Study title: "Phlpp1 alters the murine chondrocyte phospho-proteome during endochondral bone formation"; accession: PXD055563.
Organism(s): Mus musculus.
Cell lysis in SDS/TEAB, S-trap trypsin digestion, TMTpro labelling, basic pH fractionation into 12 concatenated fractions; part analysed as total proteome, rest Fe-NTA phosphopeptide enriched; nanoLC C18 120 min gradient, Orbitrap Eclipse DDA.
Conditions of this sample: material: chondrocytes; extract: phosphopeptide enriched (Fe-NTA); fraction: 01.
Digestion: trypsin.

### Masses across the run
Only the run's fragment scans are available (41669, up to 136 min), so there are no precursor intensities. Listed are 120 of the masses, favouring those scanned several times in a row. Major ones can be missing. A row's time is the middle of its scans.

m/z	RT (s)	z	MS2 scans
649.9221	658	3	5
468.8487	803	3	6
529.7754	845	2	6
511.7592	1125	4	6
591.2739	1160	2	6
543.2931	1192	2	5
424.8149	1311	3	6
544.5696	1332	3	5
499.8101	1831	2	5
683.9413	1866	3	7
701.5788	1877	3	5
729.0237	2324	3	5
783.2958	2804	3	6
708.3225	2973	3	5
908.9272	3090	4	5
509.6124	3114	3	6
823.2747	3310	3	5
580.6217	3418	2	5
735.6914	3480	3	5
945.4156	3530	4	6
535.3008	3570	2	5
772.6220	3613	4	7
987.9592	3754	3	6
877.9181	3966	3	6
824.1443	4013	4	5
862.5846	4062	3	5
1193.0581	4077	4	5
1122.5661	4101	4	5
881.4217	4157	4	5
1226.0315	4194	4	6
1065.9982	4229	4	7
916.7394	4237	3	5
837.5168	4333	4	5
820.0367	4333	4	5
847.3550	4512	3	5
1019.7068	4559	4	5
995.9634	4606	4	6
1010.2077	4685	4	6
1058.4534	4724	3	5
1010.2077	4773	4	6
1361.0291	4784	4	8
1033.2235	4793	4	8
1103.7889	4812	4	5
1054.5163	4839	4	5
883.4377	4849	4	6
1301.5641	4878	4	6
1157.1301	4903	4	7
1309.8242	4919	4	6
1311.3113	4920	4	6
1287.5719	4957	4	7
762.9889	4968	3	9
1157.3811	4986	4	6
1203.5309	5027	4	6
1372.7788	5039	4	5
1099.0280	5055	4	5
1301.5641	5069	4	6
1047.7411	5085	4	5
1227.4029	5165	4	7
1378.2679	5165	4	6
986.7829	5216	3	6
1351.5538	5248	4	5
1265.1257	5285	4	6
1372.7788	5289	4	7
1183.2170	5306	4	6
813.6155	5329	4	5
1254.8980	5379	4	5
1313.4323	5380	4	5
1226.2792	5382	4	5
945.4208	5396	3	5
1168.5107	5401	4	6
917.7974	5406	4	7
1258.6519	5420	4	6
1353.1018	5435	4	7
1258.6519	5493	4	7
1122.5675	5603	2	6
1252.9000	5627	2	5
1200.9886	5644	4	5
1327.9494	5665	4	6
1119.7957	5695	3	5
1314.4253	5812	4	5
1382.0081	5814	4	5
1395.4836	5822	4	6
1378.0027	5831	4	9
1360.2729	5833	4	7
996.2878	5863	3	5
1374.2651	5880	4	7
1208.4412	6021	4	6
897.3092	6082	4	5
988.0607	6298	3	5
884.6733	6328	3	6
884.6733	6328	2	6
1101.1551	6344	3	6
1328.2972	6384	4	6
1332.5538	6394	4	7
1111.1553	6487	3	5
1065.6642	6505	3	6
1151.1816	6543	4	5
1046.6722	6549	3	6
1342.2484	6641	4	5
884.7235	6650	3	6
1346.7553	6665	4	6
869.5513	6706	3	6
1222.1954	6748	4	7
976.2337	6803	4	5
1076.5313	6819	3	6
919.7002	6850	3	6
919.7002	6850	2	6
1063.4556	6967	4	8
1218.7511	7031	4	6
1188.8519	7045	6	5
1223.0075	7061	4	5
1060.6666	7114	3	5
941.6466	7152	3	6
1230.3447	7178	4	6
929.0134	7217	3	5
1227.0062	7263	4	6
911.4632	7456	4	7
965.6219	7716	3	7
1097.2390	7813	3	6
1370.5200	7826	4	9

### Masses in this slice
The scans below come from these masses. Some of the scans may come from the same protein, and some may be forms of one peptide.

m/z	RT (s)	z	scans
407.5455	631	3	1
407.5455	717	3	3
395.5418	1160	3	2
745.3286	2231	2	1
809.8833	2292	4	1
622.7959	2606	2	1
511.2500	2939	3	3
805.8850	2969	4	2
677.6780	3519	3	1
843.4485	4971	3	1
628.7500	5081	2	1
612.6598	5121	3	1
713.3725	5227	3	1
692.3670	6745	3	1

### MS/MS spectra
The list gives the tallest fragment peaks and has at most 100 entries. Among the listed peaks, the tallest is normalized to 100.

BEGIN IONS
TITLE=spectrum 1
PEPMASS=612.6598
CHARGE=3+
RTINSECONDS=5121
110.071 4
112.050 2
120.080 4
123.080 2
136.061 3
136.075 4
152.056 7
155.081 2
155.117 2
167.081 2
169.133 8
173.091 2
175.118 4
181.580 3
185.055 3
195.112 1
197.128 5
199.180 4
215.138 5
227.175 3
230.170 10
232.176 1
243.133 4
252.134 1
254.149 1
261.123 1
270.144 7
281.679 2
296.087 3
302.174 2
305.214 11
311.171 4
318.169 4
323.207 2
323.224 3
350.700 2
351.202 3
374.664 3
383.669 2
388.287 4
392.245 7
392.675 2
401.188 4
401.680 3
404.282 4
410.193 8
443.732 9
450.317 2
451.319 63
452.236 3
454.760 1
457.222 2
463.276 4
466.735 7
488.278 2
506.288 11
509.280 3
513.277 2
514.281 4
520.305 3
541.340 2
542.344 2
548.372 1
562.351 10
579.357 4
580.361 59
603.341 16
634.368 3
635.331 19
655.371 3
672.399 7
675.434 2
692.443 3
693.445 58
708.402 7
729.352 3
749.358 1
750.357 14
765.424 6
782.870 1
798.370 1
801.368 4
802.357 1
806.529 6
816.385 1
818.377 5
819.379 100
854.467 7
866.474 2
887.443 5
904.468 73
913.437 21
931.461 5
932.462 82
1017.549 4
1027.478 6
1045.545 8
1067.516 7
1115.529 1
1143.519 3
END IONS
Annotation: 451.319 -> y1, 580.361 -> y2, 693.445 -> y3, 806.529 -> y4, 392.245 -> b1, 506.288 -> b2, 635.331 -> b3, 750.357 -> b4, 1143.519 -> b7, 562.351 -> y2-H2O, 281.679 -> y2-H2O++, 675.434 -> y3-H2O, 488.278 -> b2-H2O, 819.379 -> b5-H3PO4, 932.462 -> b6-H3PO4, 1045.545 -> b7-H3PO4, 1115.529 -> a7, 199.180 -> internal LI-CO, 215.138 -> internal LE-CO, 227.175 -> internal LI, 243.133 -> internal LE, 305.214 -> whole tag
Candidates, best first:
#1 [TMTpro]-SNEDS[Phospho]LILEK[TMTpro] [0.99]

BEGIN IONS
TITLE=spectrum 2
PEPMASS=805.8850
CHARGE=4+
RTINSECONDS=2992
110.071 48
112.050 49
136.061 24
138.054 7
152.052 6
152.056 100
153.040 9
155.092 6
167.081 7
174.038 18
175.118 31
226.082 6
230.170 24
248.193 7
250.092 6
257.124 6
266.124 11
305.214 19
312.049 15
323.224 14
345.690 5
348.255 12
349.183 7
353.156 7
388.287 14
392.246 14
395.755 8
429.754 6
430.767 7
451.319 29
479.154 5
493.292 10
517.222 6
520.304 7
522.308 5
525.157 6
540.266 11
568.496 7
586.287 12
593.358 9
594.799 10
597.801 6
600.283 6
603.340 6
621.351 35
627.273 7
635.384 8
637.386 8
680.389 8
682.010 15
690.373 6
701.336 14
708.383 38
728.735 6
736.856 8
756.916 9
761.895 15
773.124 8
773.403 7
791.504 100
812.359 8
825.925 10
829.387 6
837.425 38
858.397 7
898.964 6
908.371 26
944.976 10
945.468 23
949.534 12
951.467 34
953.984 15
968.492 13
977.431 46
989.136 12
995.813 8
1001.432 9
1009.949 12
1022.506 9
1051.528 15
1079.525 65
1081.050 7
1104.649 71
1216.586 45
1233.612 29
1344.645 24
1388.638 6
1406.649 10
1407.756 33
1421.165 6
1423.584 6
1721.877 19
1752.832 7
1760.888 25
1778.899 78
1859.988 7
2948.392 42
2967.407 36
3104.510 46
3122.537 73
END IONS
Annotation: 175.118 -> y1, 791.504 -> y4, 392.246 -> b1, 493.292 -> b2, 621.351 -> b3, 708.383 -> b4, 837.425 -> b5, 951.467 -> b6, 1079.525 -> b7, 1216.586 -> b8, 1344.645 -> b9, 701.336 -> b10++, 736.856 -> b11++, 858.397 -> b13++, 1009.949 -> b16++, 430.767 -> y5-H3PO4++, 1104.649 -> y7-H3PO4, 1407.756 -> y10-H3PO4, 761.895 -> y11-H3PO4++, 825.925 -> y12-H3PO4++, 1721.877 -> y13-H3PO4, 1778.899 -> y14-H3PO4, 953.984 -> y15-H3PO4++, 1022.506 -> y16-H3PO4++, 603.340 -> b3-H2O, 690.373 -> b4-H2O, 600.283 -> b8-NH3++, 1001.432 -> b16-NH3++, 593.358 -> a3, 680.389 -> a4, 1051.528 -> a7, 257.124 -> internal QGA, 266.124 -> internal QH, 110.071 -> immonium H, 305.214 -> whole tag
Candidates, best first:
#1 [TMTpro]-STQSENQHQGAQDTSDLMS[Phospho]PSK[TMTpro]R [0.99]

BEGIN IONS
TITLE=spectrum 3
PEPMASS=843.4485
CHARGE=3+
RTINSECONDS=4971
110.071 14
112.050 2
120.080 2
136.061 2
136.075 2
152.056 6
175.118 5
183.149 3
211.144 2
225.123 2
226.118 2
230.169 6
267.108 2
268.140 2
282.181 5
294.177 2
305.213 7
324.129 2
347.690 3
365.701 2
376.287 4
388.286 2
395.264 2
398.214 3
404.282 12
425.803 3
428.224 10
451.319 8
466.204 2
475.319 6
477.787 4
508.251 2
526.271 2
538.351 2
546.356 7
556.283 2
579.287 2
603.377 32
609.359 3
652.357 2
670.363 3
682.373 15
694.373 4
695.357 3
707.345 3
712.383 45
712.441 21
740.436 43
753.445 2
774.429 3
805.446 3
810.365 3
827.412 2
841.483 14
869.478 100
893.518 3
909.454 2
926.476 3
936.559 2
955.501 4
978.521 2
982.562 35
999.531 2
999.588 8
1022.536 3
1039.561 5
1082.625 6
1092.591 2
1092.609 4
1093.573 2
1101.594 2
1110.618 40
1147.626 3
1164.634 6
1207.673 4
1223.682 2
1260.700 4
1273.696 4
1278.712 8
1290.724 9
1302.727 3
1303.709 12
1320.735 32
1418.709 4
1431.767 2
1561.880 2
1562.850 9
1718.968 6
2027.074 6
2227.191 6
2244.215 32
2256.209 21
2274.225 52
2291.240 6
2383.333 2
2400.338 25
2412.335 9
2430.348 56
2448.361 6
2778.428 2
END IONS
Annotation: 175.118 -> y1, 810.365 -> y6, 1418.709 -> y12, 404.282 -> b1, 475.319 -> b2, 546.356 -> b3, 603.377 -> b4, 740.436 -> b5, 869.478 -> b6, 982.562 -> b7, 1110.618 -> b8, 1207.673 -> b9, 1718.968 -> b14, 428.224 -> y4-H3PO4, 712.383 -> y6-H3PO4, 827.412 -> y7-H3PO4, 926.476 -> y8-H3PO4, 1039.561 -> y9-H3PO4, 1223.682 -> y11-H3PO4, 1561.880 -> y14-H3PO4, 978.521 -> y18-H3PO4++, 2027.074 -> y19-H3PO4, 1092.609 -> b8-H2O, 376.287 -> a1, 712.441 -> a5, 841.483 -> a6, 1082.625 -> a8, 183.149 -> internal PL-CO, 211.144 -> internal PL, 226.118 -> internal QP, 267.108 -> internal HE, 282.181 -> internal PLA, 324.129 -> internal GHE, 395.264 -> internal PLAI, 508.251 -> internal HELQ, 609.359 -> internal PLAIVD, 110.071 -> immonium H, 305.213 -> whole tag
Candidates, best first:
#1 [TMTpro]-VAAGHELQPLAIVDQRPS[Phospho]SR [0.55]
#2 [TMTpro]-VAAGHELQPLAIVDQRPSS[Phospho]R [0.45]
The doubt is over which residue is modified.

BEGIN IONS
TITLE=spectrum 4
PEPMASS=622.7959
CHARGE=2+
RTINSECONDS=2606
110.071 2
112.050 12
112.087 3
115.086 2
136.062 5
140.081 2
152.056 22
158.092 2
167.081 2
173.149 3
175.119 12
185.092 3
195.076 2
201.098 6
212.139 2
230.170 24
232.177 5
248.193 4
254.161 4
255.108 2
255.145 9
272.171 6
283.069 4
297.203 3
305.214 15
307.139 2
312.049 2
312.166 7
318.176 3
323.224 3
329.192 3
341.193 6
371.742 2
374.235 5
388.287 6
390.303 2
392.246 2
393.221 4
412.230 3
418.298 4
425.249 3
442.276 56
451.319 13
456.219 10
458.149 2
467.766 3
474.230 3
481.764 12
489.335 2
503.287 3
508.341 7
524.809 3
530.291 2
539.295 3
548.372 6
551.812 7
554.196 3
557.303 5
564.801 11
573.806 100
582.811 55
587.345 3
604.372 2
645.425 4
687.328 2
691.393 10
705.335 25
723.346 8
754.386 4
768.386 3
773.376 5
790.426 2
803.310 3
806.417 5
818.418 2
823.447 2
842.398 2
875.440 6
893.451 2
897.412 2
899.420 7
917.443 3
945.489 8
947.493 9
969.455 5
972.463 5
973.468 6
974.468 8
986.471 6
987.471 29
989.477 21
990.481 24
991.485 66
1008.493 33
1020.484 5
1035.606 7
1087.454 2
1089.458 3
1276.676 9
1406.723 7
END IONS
Annotation: 175.119 -> y1, 272.171 -> y2, 329.192 -> y3, 442.276 -> y4, 557.303 -> y5, 773.376 -> y7, 803.310 -> b4, 158.092 -> y1-NH3, 254.161 -> y2-H2O, 255.145 -> y2-NH3, 312.166 -> y3-NH3, 425.249 -> y4-NH3, 539.295 -> y5-H2O, 705.335 -> b4-H3PO4, 818.418 -> b5-H3PO4, 875.440 -> b6-H3PO4, 573.806 -> precursor-H3PO4++, 112.087 -> immonium R-NH3, 305.214 -> whole tag
Candidates, best first:
#1 [TMTpro]-S[Phospho]SEDLGPR [0.85]
#2 [TMTpro]-SS[Phospho]EDLGPR [0.15]
The doubt is over which residue is modified.

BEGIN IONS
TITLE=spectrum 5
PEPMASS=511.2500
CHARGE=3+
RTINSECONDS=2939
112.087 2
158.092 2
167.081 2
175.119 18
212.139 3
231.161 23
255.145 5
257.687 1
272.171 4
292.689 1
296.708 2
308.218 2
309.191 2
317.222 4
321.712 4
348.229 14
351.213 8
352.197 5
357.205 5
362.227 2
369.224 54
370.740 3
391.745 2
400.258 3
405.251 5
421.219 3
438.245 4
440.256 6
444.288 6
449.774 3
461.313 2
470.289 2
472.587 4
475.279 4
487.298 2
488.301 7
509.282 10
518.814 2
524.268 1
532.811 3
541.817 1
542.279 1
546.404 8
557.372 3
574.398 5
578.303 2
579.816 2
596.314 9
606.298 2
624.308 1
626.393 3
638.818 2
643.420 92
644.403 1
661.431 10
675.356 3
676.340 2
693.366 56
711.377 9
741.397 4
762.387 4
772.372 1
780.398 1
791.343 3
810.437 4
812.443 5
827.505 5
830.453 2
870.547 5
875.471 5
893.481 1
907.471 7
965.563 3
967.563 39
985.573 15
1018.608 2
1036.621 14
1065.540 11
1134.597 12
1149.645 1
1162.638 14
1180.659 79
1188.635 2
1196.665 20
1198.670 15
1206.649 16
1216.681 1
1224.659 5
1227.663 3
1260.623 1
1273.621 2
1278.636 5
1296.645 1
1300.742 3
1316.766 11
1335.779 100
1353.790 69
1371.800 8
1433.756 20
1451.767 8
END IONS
Annotation: 175.119 -> y1, 272.171 -> y2, 369.224 -> y3, 791.343 -> y7, 461.313 -> b1, 231.161 -> b1++, 574.398 -> b2, 741.397 -> b3, 158.092 -> y1-NH3, 255.145 -> y2-NH3, 351.213 -> y3-H2O, 352.197 -> y3-NH3, 438.245 -> y4-H3PO4, 509.282 -> y5-H3PO4, 596.314 -> y6-H3PO4, 693.366 -> y7-H3PO4, 557.372 -> b2-NH3, 643.420 -> b3-H3PO4, 370.740 -> b4-H3PO4++, 827.505 -> b5-H3PO4, 907.471 -> b5-H2O, 449.774 -> b6-H3PO4++, 1065.540 -> b7-H3PO4, 546.404 -> a2, 112.087 -> immonium R-NH3
Candidates, best first:
#1 [TMTpro]-RLS[Phospho]PSAS[Phospho]PPR [0.98]

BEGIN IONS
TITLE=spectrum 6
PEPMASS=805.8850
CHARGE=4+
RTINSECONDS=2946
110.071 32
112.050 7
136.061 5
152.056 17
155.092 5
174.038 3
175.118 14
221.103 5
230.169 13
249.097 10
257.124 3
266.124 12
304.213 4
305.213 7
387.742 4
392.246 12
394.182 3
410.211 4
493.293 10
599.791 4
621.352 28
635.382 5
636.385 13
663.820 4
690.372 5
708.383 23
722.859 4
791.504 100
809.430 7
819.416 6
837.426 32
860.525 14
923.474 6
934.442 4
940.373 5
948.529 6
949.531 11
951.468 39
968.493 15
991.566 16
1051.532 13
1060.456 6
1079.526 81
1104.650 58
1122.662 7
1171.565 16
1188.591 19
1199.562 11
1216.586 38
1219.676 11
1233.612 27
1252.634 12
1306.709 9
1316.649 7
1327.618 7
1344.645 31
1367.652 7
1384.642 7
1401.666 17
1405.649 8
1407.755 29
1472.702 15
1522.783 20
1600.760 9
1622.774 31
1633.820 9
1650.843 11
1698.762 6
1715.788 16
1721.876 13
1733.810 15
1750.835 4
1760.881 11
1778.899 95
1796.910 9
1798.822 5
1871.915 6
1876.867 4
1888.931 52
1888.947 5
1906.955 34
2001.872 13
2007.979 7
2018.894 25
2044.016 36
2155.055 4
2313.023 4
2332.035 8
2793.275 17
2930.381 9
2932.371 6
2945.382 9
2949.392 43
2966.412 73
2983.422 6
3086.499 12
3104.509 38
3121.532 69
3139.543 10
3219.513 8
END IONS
Same precursor as scan 2. Shared peaks include that scan's b4, b5, b6, b7, b8, b9, y1 and y4.
Annotation: 175.118 -> y1, 304.213 -> y2++, 791.504 -> y4, 1876.867 -> y14, 392.246 -> b1, 493.293 -> b2, 621.352 -> b3, 708.383 -> b4, 837.426 -> b5, 951.468 -> b6, 1079.526 -> b7, 1216.586 -> b8, 1344.645 -> b9, 1401.666 -> b10, 1472.702 -> b11, 1600.760 -> b12, 1715.788 -> b13, 2018.894 -> b16, 387.742 -> y4-NH3++, 860.525 -> y5-H3PO4, 991.566 -> y6-H3PO4, 1104.650 -> y7-H3PO4, 1219.676 -> y8-H3PO4, 1306.709 -> y9-H3PO4, 1407.755 -> y10-H3PO4, 1522.783 -> y11-H3PO4, 1650.843 -> y12-H3PO4, 1721.876 -> y13-H3PO4, 1778.899 -> y14-H3PO4, 1906.955 -> y15-H3PO4, 2044.016 -> y16-H3PO4, 690.372 -> b4-H2O, 819.416 -> b5-H2O, 934.442 -> b6-NH3, 1199.562 -> b8-NH3, 599.791 -> b8-H2O++, 1327.618 -> b9-NH3, 663.820 -> b9-H2O++, 1384.642 -> b10-NH3, 1698.762 -> b13-NH3, 1798.822 -> b14-H2O, 2001.872 -> b16-NH3, 2332.035 -> b19-H3PO4, 809.430 -> a5, 923.474 -> a6, 1051.532 -> a7, 1188.591 -> a8, 1316.649 -> a9, 257.124 -> internal QGA, 266.124 -> internal QH, 394.182 -> internal QHQ, 110.071 -> immonium H, 305.213 -> whole tag
Candidates, best first:
#1 [TMTpro]-STQSENQHQGAQDTSDLMS[Phospho]PSK[TMTpro]R [0.99]

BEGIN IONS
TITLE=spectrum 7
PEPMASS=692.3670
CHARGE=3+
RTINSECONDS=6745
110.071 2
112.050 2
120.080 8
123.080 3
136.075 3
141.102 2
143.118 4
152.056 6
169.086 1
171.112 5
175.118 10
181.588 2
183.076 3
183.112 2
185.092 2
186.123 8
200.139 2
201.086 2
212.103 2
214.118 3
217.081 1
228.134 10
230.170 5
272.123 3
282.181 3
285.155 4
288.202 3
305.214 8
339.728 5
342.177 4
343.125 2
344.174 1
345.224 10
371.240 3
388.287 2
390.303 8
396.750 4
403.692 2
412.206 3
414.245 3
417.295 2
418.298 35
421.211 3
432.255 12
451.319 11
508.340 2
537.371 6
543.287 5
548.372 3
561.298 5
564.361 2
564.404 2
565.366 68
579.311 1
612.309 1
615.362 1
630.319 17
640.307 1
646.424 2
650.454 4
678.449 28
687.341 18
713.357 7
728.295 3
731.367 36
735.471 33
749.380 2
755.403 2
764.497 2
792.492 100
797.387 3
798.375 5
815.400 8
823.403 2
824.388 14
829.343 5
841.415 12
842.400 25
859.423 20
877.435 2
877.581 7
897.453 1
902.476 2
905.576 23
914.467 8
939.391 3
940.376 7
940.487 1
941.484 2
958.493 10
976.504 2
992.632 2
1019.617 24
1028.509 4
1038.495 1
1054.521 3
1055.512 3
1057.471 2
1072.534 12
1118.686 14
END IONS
Annotation: 175.118 -> y1, 288.202 -> y2, 345.224 -> y3, 432.255 -> y4, 561.298 -> y5, 728.295 -> y6, 829.343 -> y7, 418.298 -> b1, 565.366 -> b2, 678.449 -> b3, 735.471 -> b4, 792.492 -> b5, 905.576 -> b6, 1019.617 -> b7, 1118.686 -> b8, 414.245 -> y4-H2O, 543.287 -> y5-H2O, 630.319 -> y6-H3PO4, 731.367 -> y7-H3PO4, 859.423 -> y8-H3PO4, 939.391 -> y8-H2O, 940.376 -> y8-NH3, 958.493 -> y9-H3PO4, 1072.534 -> y10-H3PO4, 390.303 -> a1, 537.371 -> a2, 650.454 -> a3, 764.497 -> a5, 877.581 -> a6, 143.118 -> internal IG-CO, 171.112 -> internal IG, 186.123 -> internal NV-CO, 200.139 -> internal LN-CO, 214.118 -> internal NV, 217.081 -> internal ES, 228.134 -> internal LN, 285.155 -> internal GLN, 342.177 -> internal NVQ, 120.080 -> immonium F, 305.214 -> whole tag
Candidates, best first:
#1 [TMTpro]-LFIGGLNVQTS[Phospho]ESGLR [0.98]

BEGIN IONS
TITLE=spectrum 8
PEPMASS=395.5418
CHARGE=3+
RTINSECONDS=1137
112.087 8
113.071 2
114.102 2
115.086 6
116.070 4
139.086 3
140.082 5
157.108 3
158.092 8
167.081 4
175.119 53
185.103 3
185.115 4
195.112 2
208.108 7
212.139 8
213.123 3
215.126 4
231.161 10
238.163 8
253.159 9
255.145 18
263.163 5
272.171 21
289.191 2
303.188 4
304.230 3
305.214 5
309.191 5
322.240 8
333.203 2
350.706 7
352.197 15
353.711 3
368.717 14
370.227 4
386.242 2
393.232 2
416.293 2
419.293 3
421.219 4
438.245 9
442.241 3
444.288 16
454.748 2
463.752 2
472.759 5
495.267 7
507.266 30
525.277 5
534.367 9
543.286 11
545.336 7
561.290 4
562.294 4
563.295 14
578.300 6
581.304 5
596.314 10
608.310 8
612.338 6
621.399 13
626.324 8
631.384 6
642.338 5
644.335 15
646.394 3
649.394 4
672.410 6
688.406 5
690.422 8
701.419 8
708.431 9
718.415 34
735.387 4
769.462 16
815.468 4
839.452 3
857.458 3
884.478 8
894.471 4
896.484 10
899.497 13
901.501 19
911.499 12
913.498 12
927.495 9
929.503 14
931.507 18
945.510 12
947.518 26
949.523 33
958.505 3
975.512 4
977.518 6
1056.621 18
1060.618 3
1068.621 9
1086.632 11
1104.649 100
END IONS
Annotation: 175.119 -> y1, 272.171 -> y2, 185.115 -> y3++, 231.161 -> b1++, 649.394 -> b3, 157.108 -> y1-H2O, 158.092 -> y1-NH3, 255.145 -> y2-NH3, 352.197 -> y3-NH3, 438.245 -> y4-H3PO4, 525.277 -> y5-H3PO4, 626.324 -> y6-H3PO4, 545.336 -> b2-NH3, 631.384 -> b3-H2O, 718.415 -> b4-H3PO4, 815.468 -> b5-H3PO4, 534.367 -> a2, 621.399 -> a3, 112.087 -> immonium R-NH3, 305.214 -> whole tag
Candidates, best first:
#1 [TMTpro]-RTSS[Phospho]PPR [0.98]

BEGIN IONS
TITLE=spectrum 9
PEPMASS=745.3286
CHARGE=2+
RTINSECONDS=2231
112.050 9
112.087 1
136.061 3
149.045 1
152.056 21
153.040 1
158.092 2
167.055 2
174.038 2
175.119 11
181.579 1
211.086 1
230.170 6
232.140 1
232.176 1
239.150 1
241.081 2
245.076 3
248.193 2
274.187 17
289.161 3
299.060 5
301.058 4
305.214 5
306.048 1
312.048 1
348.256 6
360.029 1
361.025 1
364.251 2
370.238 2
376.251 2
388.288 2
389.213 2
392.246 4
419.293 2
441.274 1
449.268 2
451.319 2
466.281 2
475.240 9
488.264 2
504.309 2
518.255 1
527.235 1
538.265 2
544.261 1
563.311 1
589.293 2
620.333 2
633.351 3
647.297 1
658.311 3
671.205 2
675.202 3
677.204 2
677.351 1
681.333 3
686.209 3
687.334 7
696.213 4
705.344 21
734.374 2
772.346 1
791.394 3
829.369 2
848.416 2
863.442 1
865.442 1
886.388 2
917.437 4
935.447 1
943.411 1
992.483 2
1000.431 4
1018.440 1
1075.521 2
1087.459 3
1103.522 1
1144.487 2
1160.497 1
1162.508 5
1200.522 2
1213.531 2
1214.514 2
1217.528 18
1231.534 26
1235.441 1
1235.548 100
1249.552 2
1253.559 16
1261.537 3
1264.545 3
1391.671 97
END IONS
Annotation: 175.119 -> y1, 232.140 -> y2, 289.161 -> y3, 475.240 -> y4, 392.246 -> b1, 449.268 -> b2, 563.311 -> b4, 620.333 -> b5, 677.351 -> b6, 734.374 -> b7, 791.394 -> b8, 848.416 -> b9, 158.092 -> y1-NH3, 544.261 -> y5-H3PO4, 772.346 -> y9-H3PO4, 829.369 -> y10-H3PO4, 886.388 -> y11-H3PO4, 943.411 -> y12-H3PO4, 1000.431 -> y13-H3PO4, 917.437 -> b10-H3PO4, 1103.522 -> b11-H3PO4, 364.251 -> a1, 112.087 -> immonium R-NH3, 305.214 -> whole tag
Candidates, best first:
#1 [TMTpro]-SGGGGGGGGS[Phospho]WGGR [0.90]

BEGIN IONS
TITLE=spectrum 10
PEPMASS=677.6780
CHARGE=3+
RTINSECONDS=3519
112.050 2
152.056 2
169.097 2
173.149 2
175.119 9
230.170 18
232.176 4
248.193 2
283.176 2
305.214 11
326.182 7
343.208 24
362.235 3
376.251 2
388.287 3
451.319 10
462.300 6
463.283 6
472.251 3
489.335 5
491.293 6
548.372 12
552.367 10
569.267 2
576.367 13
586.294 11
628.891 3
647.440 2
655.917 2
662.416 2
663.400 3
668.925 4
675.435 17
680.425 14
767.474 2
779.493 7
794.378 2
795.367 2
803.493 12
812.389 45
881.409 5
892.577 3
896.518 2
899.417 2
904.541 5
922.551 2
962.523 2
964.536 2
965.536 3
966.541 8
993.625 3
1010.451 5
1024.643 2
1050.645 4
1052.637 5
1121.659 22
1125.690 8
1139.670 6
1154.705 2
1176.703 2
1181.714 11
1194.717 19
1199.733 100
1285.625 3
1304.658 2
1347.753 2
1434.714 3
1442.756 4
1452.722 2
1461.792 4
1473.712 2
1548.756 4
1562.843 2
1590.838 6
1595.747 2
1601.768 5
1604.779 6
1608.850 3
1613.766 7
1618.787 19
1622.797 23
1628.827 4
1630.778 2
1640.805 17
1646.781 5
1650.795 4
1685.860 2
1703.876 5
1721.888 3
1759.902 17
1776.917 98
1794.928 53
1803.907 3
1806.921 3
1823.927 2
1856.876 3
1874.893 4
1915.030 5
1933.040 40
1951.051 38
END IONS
Annotation: 175.119 -> y1, 343.208 -> y3, 472.251 -> y4, 586.294 -> y5, 812.389 -> y7, 491.293 -> b1, 462.300 -> b2++, 1052.637 -> b3, 326.182 -> y3-NH3, 569.267 -> y5-NH3, 794.378 -> y7-H2O, 795.367 -> y7-NH3, 881.409 -> y8-H3PO4, 1010.451 -> y9-H3PO4, 1442.756 -> y10-H3PO4, 1121.659 -> b4-H3PO4, 1347.753 -> b6-H3PO4, 1461.792 -> b7-H3PO4, 1590.838 -> b8-H3PO4, 1024.643 -> a3, 305.214 -> whole tag
Candidates, best first:
#1 [TMTpro]-WK[TMTpro]ES[Phospho]PENEPAR [0.99]
Likely co-fragmented peptide: [TMTpro]-GTLVQTK[TMTpro] [z=2] - 451.319 -> y1, 463.283 -> b2, 552.367 -> y2, 576.367 -> b3, 675.435 -> b4, 680.425 -> y3, 779.493 -> y4, 803.493 -> b5, 892.577 -> y5, 904.541 -> b6, 993.625 -> y6

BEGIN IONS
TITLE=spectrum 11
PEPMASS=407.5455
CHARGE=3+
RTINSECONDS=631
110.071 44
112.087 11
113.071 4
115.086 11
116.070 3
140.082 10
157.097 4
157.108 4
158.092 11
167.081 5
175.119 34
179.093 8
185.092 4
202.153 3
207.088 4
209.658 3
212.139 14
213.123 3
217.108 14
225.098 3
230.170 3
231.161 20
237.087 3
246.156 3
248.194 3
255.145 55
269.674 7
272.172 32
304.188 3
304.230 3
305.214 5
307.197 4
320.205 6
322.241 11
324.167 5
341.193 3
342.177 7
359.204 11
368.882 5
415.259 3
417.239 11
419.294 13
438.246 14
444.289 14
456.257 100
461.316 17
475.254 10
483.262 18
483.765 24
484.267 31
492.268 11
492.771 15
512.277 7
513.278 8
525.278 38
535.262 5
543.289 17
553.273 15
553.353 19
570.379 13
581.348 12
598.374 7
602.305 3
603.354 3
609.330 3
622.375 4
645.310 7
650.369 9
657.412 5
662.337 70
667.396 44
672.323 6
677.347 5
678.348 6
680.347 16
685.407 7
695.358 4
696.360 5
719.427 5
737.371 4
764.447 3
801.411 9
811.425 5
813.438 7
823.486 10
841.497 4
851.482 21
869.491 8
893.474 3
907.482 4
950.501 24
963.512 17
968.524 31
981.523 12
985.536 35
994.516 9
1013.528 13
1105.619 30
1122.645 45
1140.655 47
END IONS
Annotation: 175.119 -> y1, 272.172 -> y2, 359.204 -> y3, 456.257 -> y4, 461.316 -> b1, 231.161 -> b1++, 598.374 -> b2, 157.108 -> y1-H2O, 158.092 -> y1-NH3, 255.145 -> y2-NH3, 341.193 -> y3-H2O, 342.177 -> y3-NH3, 438.246 -> y4-H2O, 525.278 -> y5-H3PO4, 662.337 -> y6-H3PO4, 581.348 -> b2-NH3, 667.396 -> b3-H3PO4, 764.447 -> b4-H3PO4, 851.482 -> b5-H3PO4, 570.379 -> a2, 737.371 -> a3, 157.097 -> internal PS-CO, 167.081 -> internal PS-H2O, 185.092 -> internal PS, 110.071 -> immonium H, 112.087 -> immonium R-NH3, 305.214 -> whole tag
Candidates, best first:
#1 [TMTpro]-RHS[Phospho]PSPR [0.98]

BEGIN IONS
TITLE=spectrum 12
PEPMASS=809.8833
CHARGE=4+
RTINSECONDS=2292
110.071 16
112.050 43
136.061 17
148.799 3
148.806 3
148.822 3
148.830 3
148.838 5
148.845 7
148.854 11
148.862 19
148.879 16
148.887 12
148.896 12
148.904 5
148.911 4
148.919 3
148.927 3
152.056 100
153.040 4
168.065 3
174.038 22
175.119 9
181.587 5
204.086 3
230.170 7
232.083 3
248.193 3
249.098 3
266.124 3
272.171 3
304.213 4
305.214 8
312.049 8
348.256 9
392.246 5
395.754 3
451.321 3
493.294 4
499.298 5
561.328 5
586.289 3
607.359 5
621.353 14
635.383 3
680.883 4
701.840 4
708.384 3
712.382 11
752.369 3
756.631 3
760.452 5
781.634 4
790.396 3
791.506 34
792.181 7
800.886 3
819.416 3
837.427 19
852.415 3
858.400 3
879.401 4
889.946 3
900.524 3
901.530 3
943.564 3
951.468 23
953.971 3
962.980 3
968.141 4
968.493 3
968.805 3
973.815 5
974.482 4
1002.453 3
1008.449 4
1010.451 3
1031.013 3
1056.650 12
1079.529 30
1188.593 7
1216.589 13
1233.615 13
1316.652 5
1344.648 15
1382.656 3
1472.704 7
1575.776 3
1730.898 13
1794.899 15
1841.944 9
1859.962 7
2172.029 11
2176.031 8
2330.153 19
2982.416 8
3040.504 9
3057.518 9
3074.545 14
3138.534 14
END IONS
Against scan 2, this peptide measures about 15.99 Da heavier. The peaks in common include that scan's b5, b6, b7, b8, b9, b13++, y1 and y4.
Annotation: 175.119 -> y1, 304.213 -> y2++, 791.506 -> y4, 392.246 -> b1, 493.294 -> b2, 621.353 -> b3, 708.384 -> b4, 837.427 -> b5, 951.468 -> b6, 1079.529 -> b7, 1216.589 -> b8, 1344.648 -> b9, 1472.704 -> b11, 800.886 -> b12++, 858.400 -> b13++, 701.840 -> y9-H2O++, 712.382 -> y10-H3PO4++, 752.369 -> y10-H2O++, 1794.899 -> y14-H3PO4, 1002.453 -> y15-NH3++, 819.416 -> b5-H2O, 1188.593 -> a8, 1316.652 -> a9, 110.071 -> immonium H, 305.214 -> whole tag
Candidates, best first:
#1 [TMTpro]-STQSENQHQGAQDTSDLM[Oxidation]S[Phospho]PSK[TMTpro]R [0.80]
#2 [TMTpro]-STQSENQHQGAQDTS[Phospho]DLM[Oxidation]SPSK[TMTpro]R [0.15]
#3 [TMTpro]-STQSENQHQGAQDT[Phospho]SDLM[Oxidation]SPSK[TMTpro]R [0.05]
The doubt is over which residue is modified.

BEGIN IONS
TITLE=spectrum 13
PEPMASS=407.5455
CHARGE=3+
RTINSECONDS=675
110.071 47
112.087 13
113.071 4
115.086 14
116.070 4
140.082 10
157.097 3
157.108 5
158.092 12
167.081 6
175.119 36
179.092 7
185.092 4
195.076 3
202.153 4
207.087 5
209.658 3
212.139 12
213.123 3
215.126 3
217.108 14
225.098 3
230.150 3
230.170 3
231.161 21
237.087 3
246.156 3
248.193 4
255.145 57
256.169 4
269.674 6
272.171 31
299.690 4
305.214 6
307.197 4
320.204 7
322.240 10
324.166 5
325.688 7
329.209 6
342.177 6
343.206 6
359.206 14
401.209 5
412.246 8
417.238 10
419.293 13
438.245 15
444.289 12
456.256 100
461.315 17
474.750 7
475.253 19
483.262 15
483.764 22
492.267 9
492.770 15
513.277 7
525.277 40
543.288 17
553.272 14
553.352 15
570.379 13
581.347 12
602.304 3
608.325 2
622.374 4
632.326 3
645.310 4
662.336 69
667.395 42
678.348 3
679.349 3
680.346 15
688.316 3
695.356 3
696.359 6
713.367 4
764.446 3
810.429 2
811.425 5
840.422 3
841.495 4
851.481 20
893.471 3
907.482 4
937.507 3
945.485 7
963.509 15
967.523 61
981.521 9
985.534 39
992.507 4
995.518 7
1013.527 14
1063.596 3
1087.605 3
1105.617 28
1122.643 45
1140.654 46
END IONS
The same precursor as scan 11. Shared peaks include that scan's b1, b1++, y1, y2, y3 and y4.
Annotation: 175.119 -> y1, 272.171 -> y2, 359.206 -> y3, 456.256 -> y4, 461.315 -> b1, 231.161 -> b1++, 299.690 -> b2++, 157.108 -> y1-H2O, 158.092 -> y1-NH3, 255.145 -> y2-NH3, 342.177 -> y3-NH3, 438.245 -> y4-H2O, 525.277 -> y5-H3PO4, 662.336 -> y6-H3PO4, 581.347 -> b2-NH3, 667.395 -> b3-H3PO4, 764.446 -> b4-H3PO4, 851.481 -> b5-H3PO4, 570.379 -> a2, 157.097 -> internal PS-CO, 167.081 -> internal PS-H2O, 185.092 -> internal PS, 110.071 -> immonium H, 112.087 -> immonium R-NH3, 305.214 -> whole tag
Candidates, best first:
#1 [TMTpro]-RHS[Phospho]PSPR [0.99]

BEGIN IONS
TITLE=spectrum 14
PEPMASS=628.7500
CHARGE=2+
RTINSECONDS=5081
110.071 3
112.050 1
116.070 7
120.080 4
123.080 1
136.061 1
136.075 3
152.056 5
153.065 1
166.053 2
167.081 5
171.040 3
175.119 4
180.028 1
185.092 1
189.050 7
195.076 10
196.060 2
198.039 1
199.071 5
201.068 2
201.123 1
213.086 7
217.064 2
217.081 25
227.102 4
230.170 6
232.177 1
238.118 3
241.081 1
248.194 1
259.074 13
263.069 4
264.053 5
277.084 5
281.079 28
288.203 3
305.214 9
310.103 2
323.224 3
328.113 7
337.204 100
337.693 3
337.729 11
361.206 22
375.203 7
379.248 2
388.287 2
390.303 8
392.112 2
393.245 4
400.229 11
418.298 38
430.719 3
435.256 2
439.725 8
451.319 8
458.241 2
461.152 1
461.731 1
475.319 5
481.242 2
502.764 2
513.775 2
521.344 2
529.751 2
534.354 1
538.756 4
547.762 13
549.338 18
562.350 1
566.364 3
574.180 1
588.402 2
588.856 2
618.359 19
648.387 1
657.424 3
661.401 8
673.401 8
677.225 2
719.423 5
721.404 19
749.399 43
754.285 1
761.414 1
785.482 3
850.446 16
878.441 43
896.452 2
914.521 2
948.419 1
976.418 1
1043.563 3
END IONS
Annotation: 281.079 -> y2, 418.298 -> b1, 549.338 -> b2, 976.418 -> b5, 217.081 -> y2-CH4SO, 263.069 -> y2-H2O, 392.112 -> y3-H2O, 618.359 -> b3-H3PO4, 749.399 -> b4-H3PO4, 878.441 -> b5-H3PO4, 390.303 -> a1, 521.344 -> a2, 305.214 -> whole tag
Candidates, best first:
#1 [TMTpro]-LMS[Phospho]MEM[Oxidation]D [0.99]

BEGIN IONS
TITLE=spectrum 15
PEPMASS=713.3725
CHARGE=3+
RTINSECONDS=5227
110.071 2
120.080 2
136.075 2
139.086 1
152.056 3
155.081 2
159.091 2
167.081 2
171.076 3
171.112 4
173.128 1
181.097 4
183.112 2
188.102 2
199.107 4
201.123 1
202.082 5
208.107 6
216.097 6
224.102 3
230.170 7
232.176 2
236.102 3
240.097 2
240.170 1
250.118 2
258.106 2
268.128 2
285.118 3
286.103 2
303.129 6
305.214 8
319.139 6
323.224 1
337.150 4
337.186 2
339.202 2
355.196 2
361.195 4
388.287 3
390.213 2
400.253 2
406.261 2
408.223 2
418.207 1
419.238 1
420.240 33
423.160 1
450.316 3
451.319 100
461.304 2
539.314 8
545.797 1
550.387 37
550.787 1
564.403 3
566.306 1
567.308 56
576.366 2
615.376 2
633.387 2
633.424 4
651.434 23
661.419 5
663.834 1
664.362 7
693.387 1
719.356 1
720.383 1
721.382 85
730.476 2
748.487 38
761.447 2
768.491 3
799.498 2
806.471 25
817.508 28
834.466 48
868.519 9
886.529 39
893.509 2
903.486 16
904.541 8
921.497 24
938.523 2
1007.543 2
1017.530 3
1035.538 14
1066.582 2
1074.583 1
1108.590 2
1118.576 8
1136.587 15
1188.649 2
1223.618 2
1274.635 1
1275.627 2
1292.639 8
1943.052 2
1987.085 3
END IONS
Annotation: 451.319 -> y1, 550.387 -> y2, 651.434 -> y3, 748.487 -> y4, 420.240 -> b1, 567.308 -> b2, 664.362 -> b3, 721.382 -> b4, 834.466 -> b5, 921.497 -> b6, 1035.538 -> b7, 1136.587 -> b8, 1223.618 -> b9, 633.424 -> y3-H2O, 730.476 -> y4-H2O, 817.508 -> y5-H3PO4, 904.541 -> y6-H3PO4, 903.486 -> b6-H2O, 1017.530 -> b7-H2O, 1118.576 -> b8-H2O, 1292.639 -> b10-H3PO4, 539.314 -> a2, 693.387 -> a4, 806.471 -> a5, 893.509 -> a6, 1007.543 -> a7, 1108.590 -> a8, 155.081 -> internal PG, 171.112 -> internal GI, 173.128 -> internal IS-CO, 181.097 -> internal PT-H2O, 183.112 -> internal IS-H2O, 188.102 -> internal NT-CO, 199.107 -> internal PT, 201.123 -> internal IS, 202.082 -> internal SN, 216.097 -> internal NT, 285.118 -> internal SNT-H2O, 303.129 -> internal SNT, 355.196 -> internal PGIS, 120.080 -> immonium F, 305.214 -> whole tag
Candidates, best first:
#1 [TMTpro]-DFPGISNTSS[Phospho]PTVK[TMTpro] [0.99]

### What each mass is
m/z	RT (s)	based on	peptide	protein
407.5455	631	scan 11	[TMTpro]-RHS[Phospho]PSPR	Srrm1 (or a close relative)
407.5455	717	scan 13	[TMTpro]-RHS[Phospho]PSPR	Srrm1 (or a close relative)
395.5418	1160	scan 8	[TMTpro]-RTSS[Phospho]PPR	Srrm1
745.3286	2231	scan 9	[TMTpro]-SGGGGGGGGS[Phospho]WGGR	Hnrnpa0
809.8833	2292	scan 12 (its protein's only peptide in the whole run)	[TMTpro]-STQSENQHQGAQDTSDLM[Oxidation]S[Phospho]PSK[TMTpro]R (site uncertain)	Ints10 (rests on one peptide)
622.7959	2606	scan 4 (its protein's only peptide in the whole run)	[TMTpro]-S[Phospho]SEDLGPR (site uncertain)	Sh2b3 (rests on one peptide)
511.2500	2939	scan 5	[TMTpro]-RLS[Phospho]PSAS[Phospho]PPR	Srrm1
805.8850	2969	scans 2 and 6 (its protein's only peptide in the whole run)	[TMTpro]-STQSENQHQGAQDTSDLMS[Phospho]PSK[TMTpro]R	Ints10 (rests on one peptide)
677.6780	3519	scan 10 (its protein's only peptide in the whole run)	[TMTpro]-WK[TMTpro]ES[Phospho]PENEPAR	Spindoc (rests on one peptide)
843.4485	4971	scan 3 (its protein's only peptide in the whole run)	[TMTpro]-VAAGHELQPLAIVDQRPS[Phospho]SR (site uncertain)	Gja1 (rests on one peptide)
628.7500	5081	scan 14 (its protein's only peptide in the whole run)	[TMTpro]-LMS[Phospho]MEM[Oxidation]D	Ptgfrn (rests on one peptide)
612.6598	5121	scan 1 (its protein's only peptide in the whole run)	[TMTpro]-SNEDS[Phospho]LILEK[TMTpro]	Phf14 (rests on one peptide)
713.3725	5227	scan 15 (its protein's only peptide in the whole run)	[TMTpro]-DFPGISNTSS[Phospho]PTVK[TMTpro]	Hps5 (rests on one peptide)
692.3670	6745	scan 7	[TMTpro]-LFIGGLNVQTS[Phospho]ESGLR	Hnrnpa0

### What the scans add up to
- Scans 5, 8, 11 and 13: 3 peptides of Serine/arginine repetitive matrix protein 1 (Srrm1, Q52KI8). These scans cover residues 375-381, 385-394 and 700-706 of its 946 residues. 1 of the peptides could also come from a close relative.
- Scans 7 and 9: 2 peptides of Heterogeneous nuclear ribonucleoprotein A0 (Hnrnpa0, Q9CX86). These scans cover residues 9-24 and 273-286 of its 305 residues.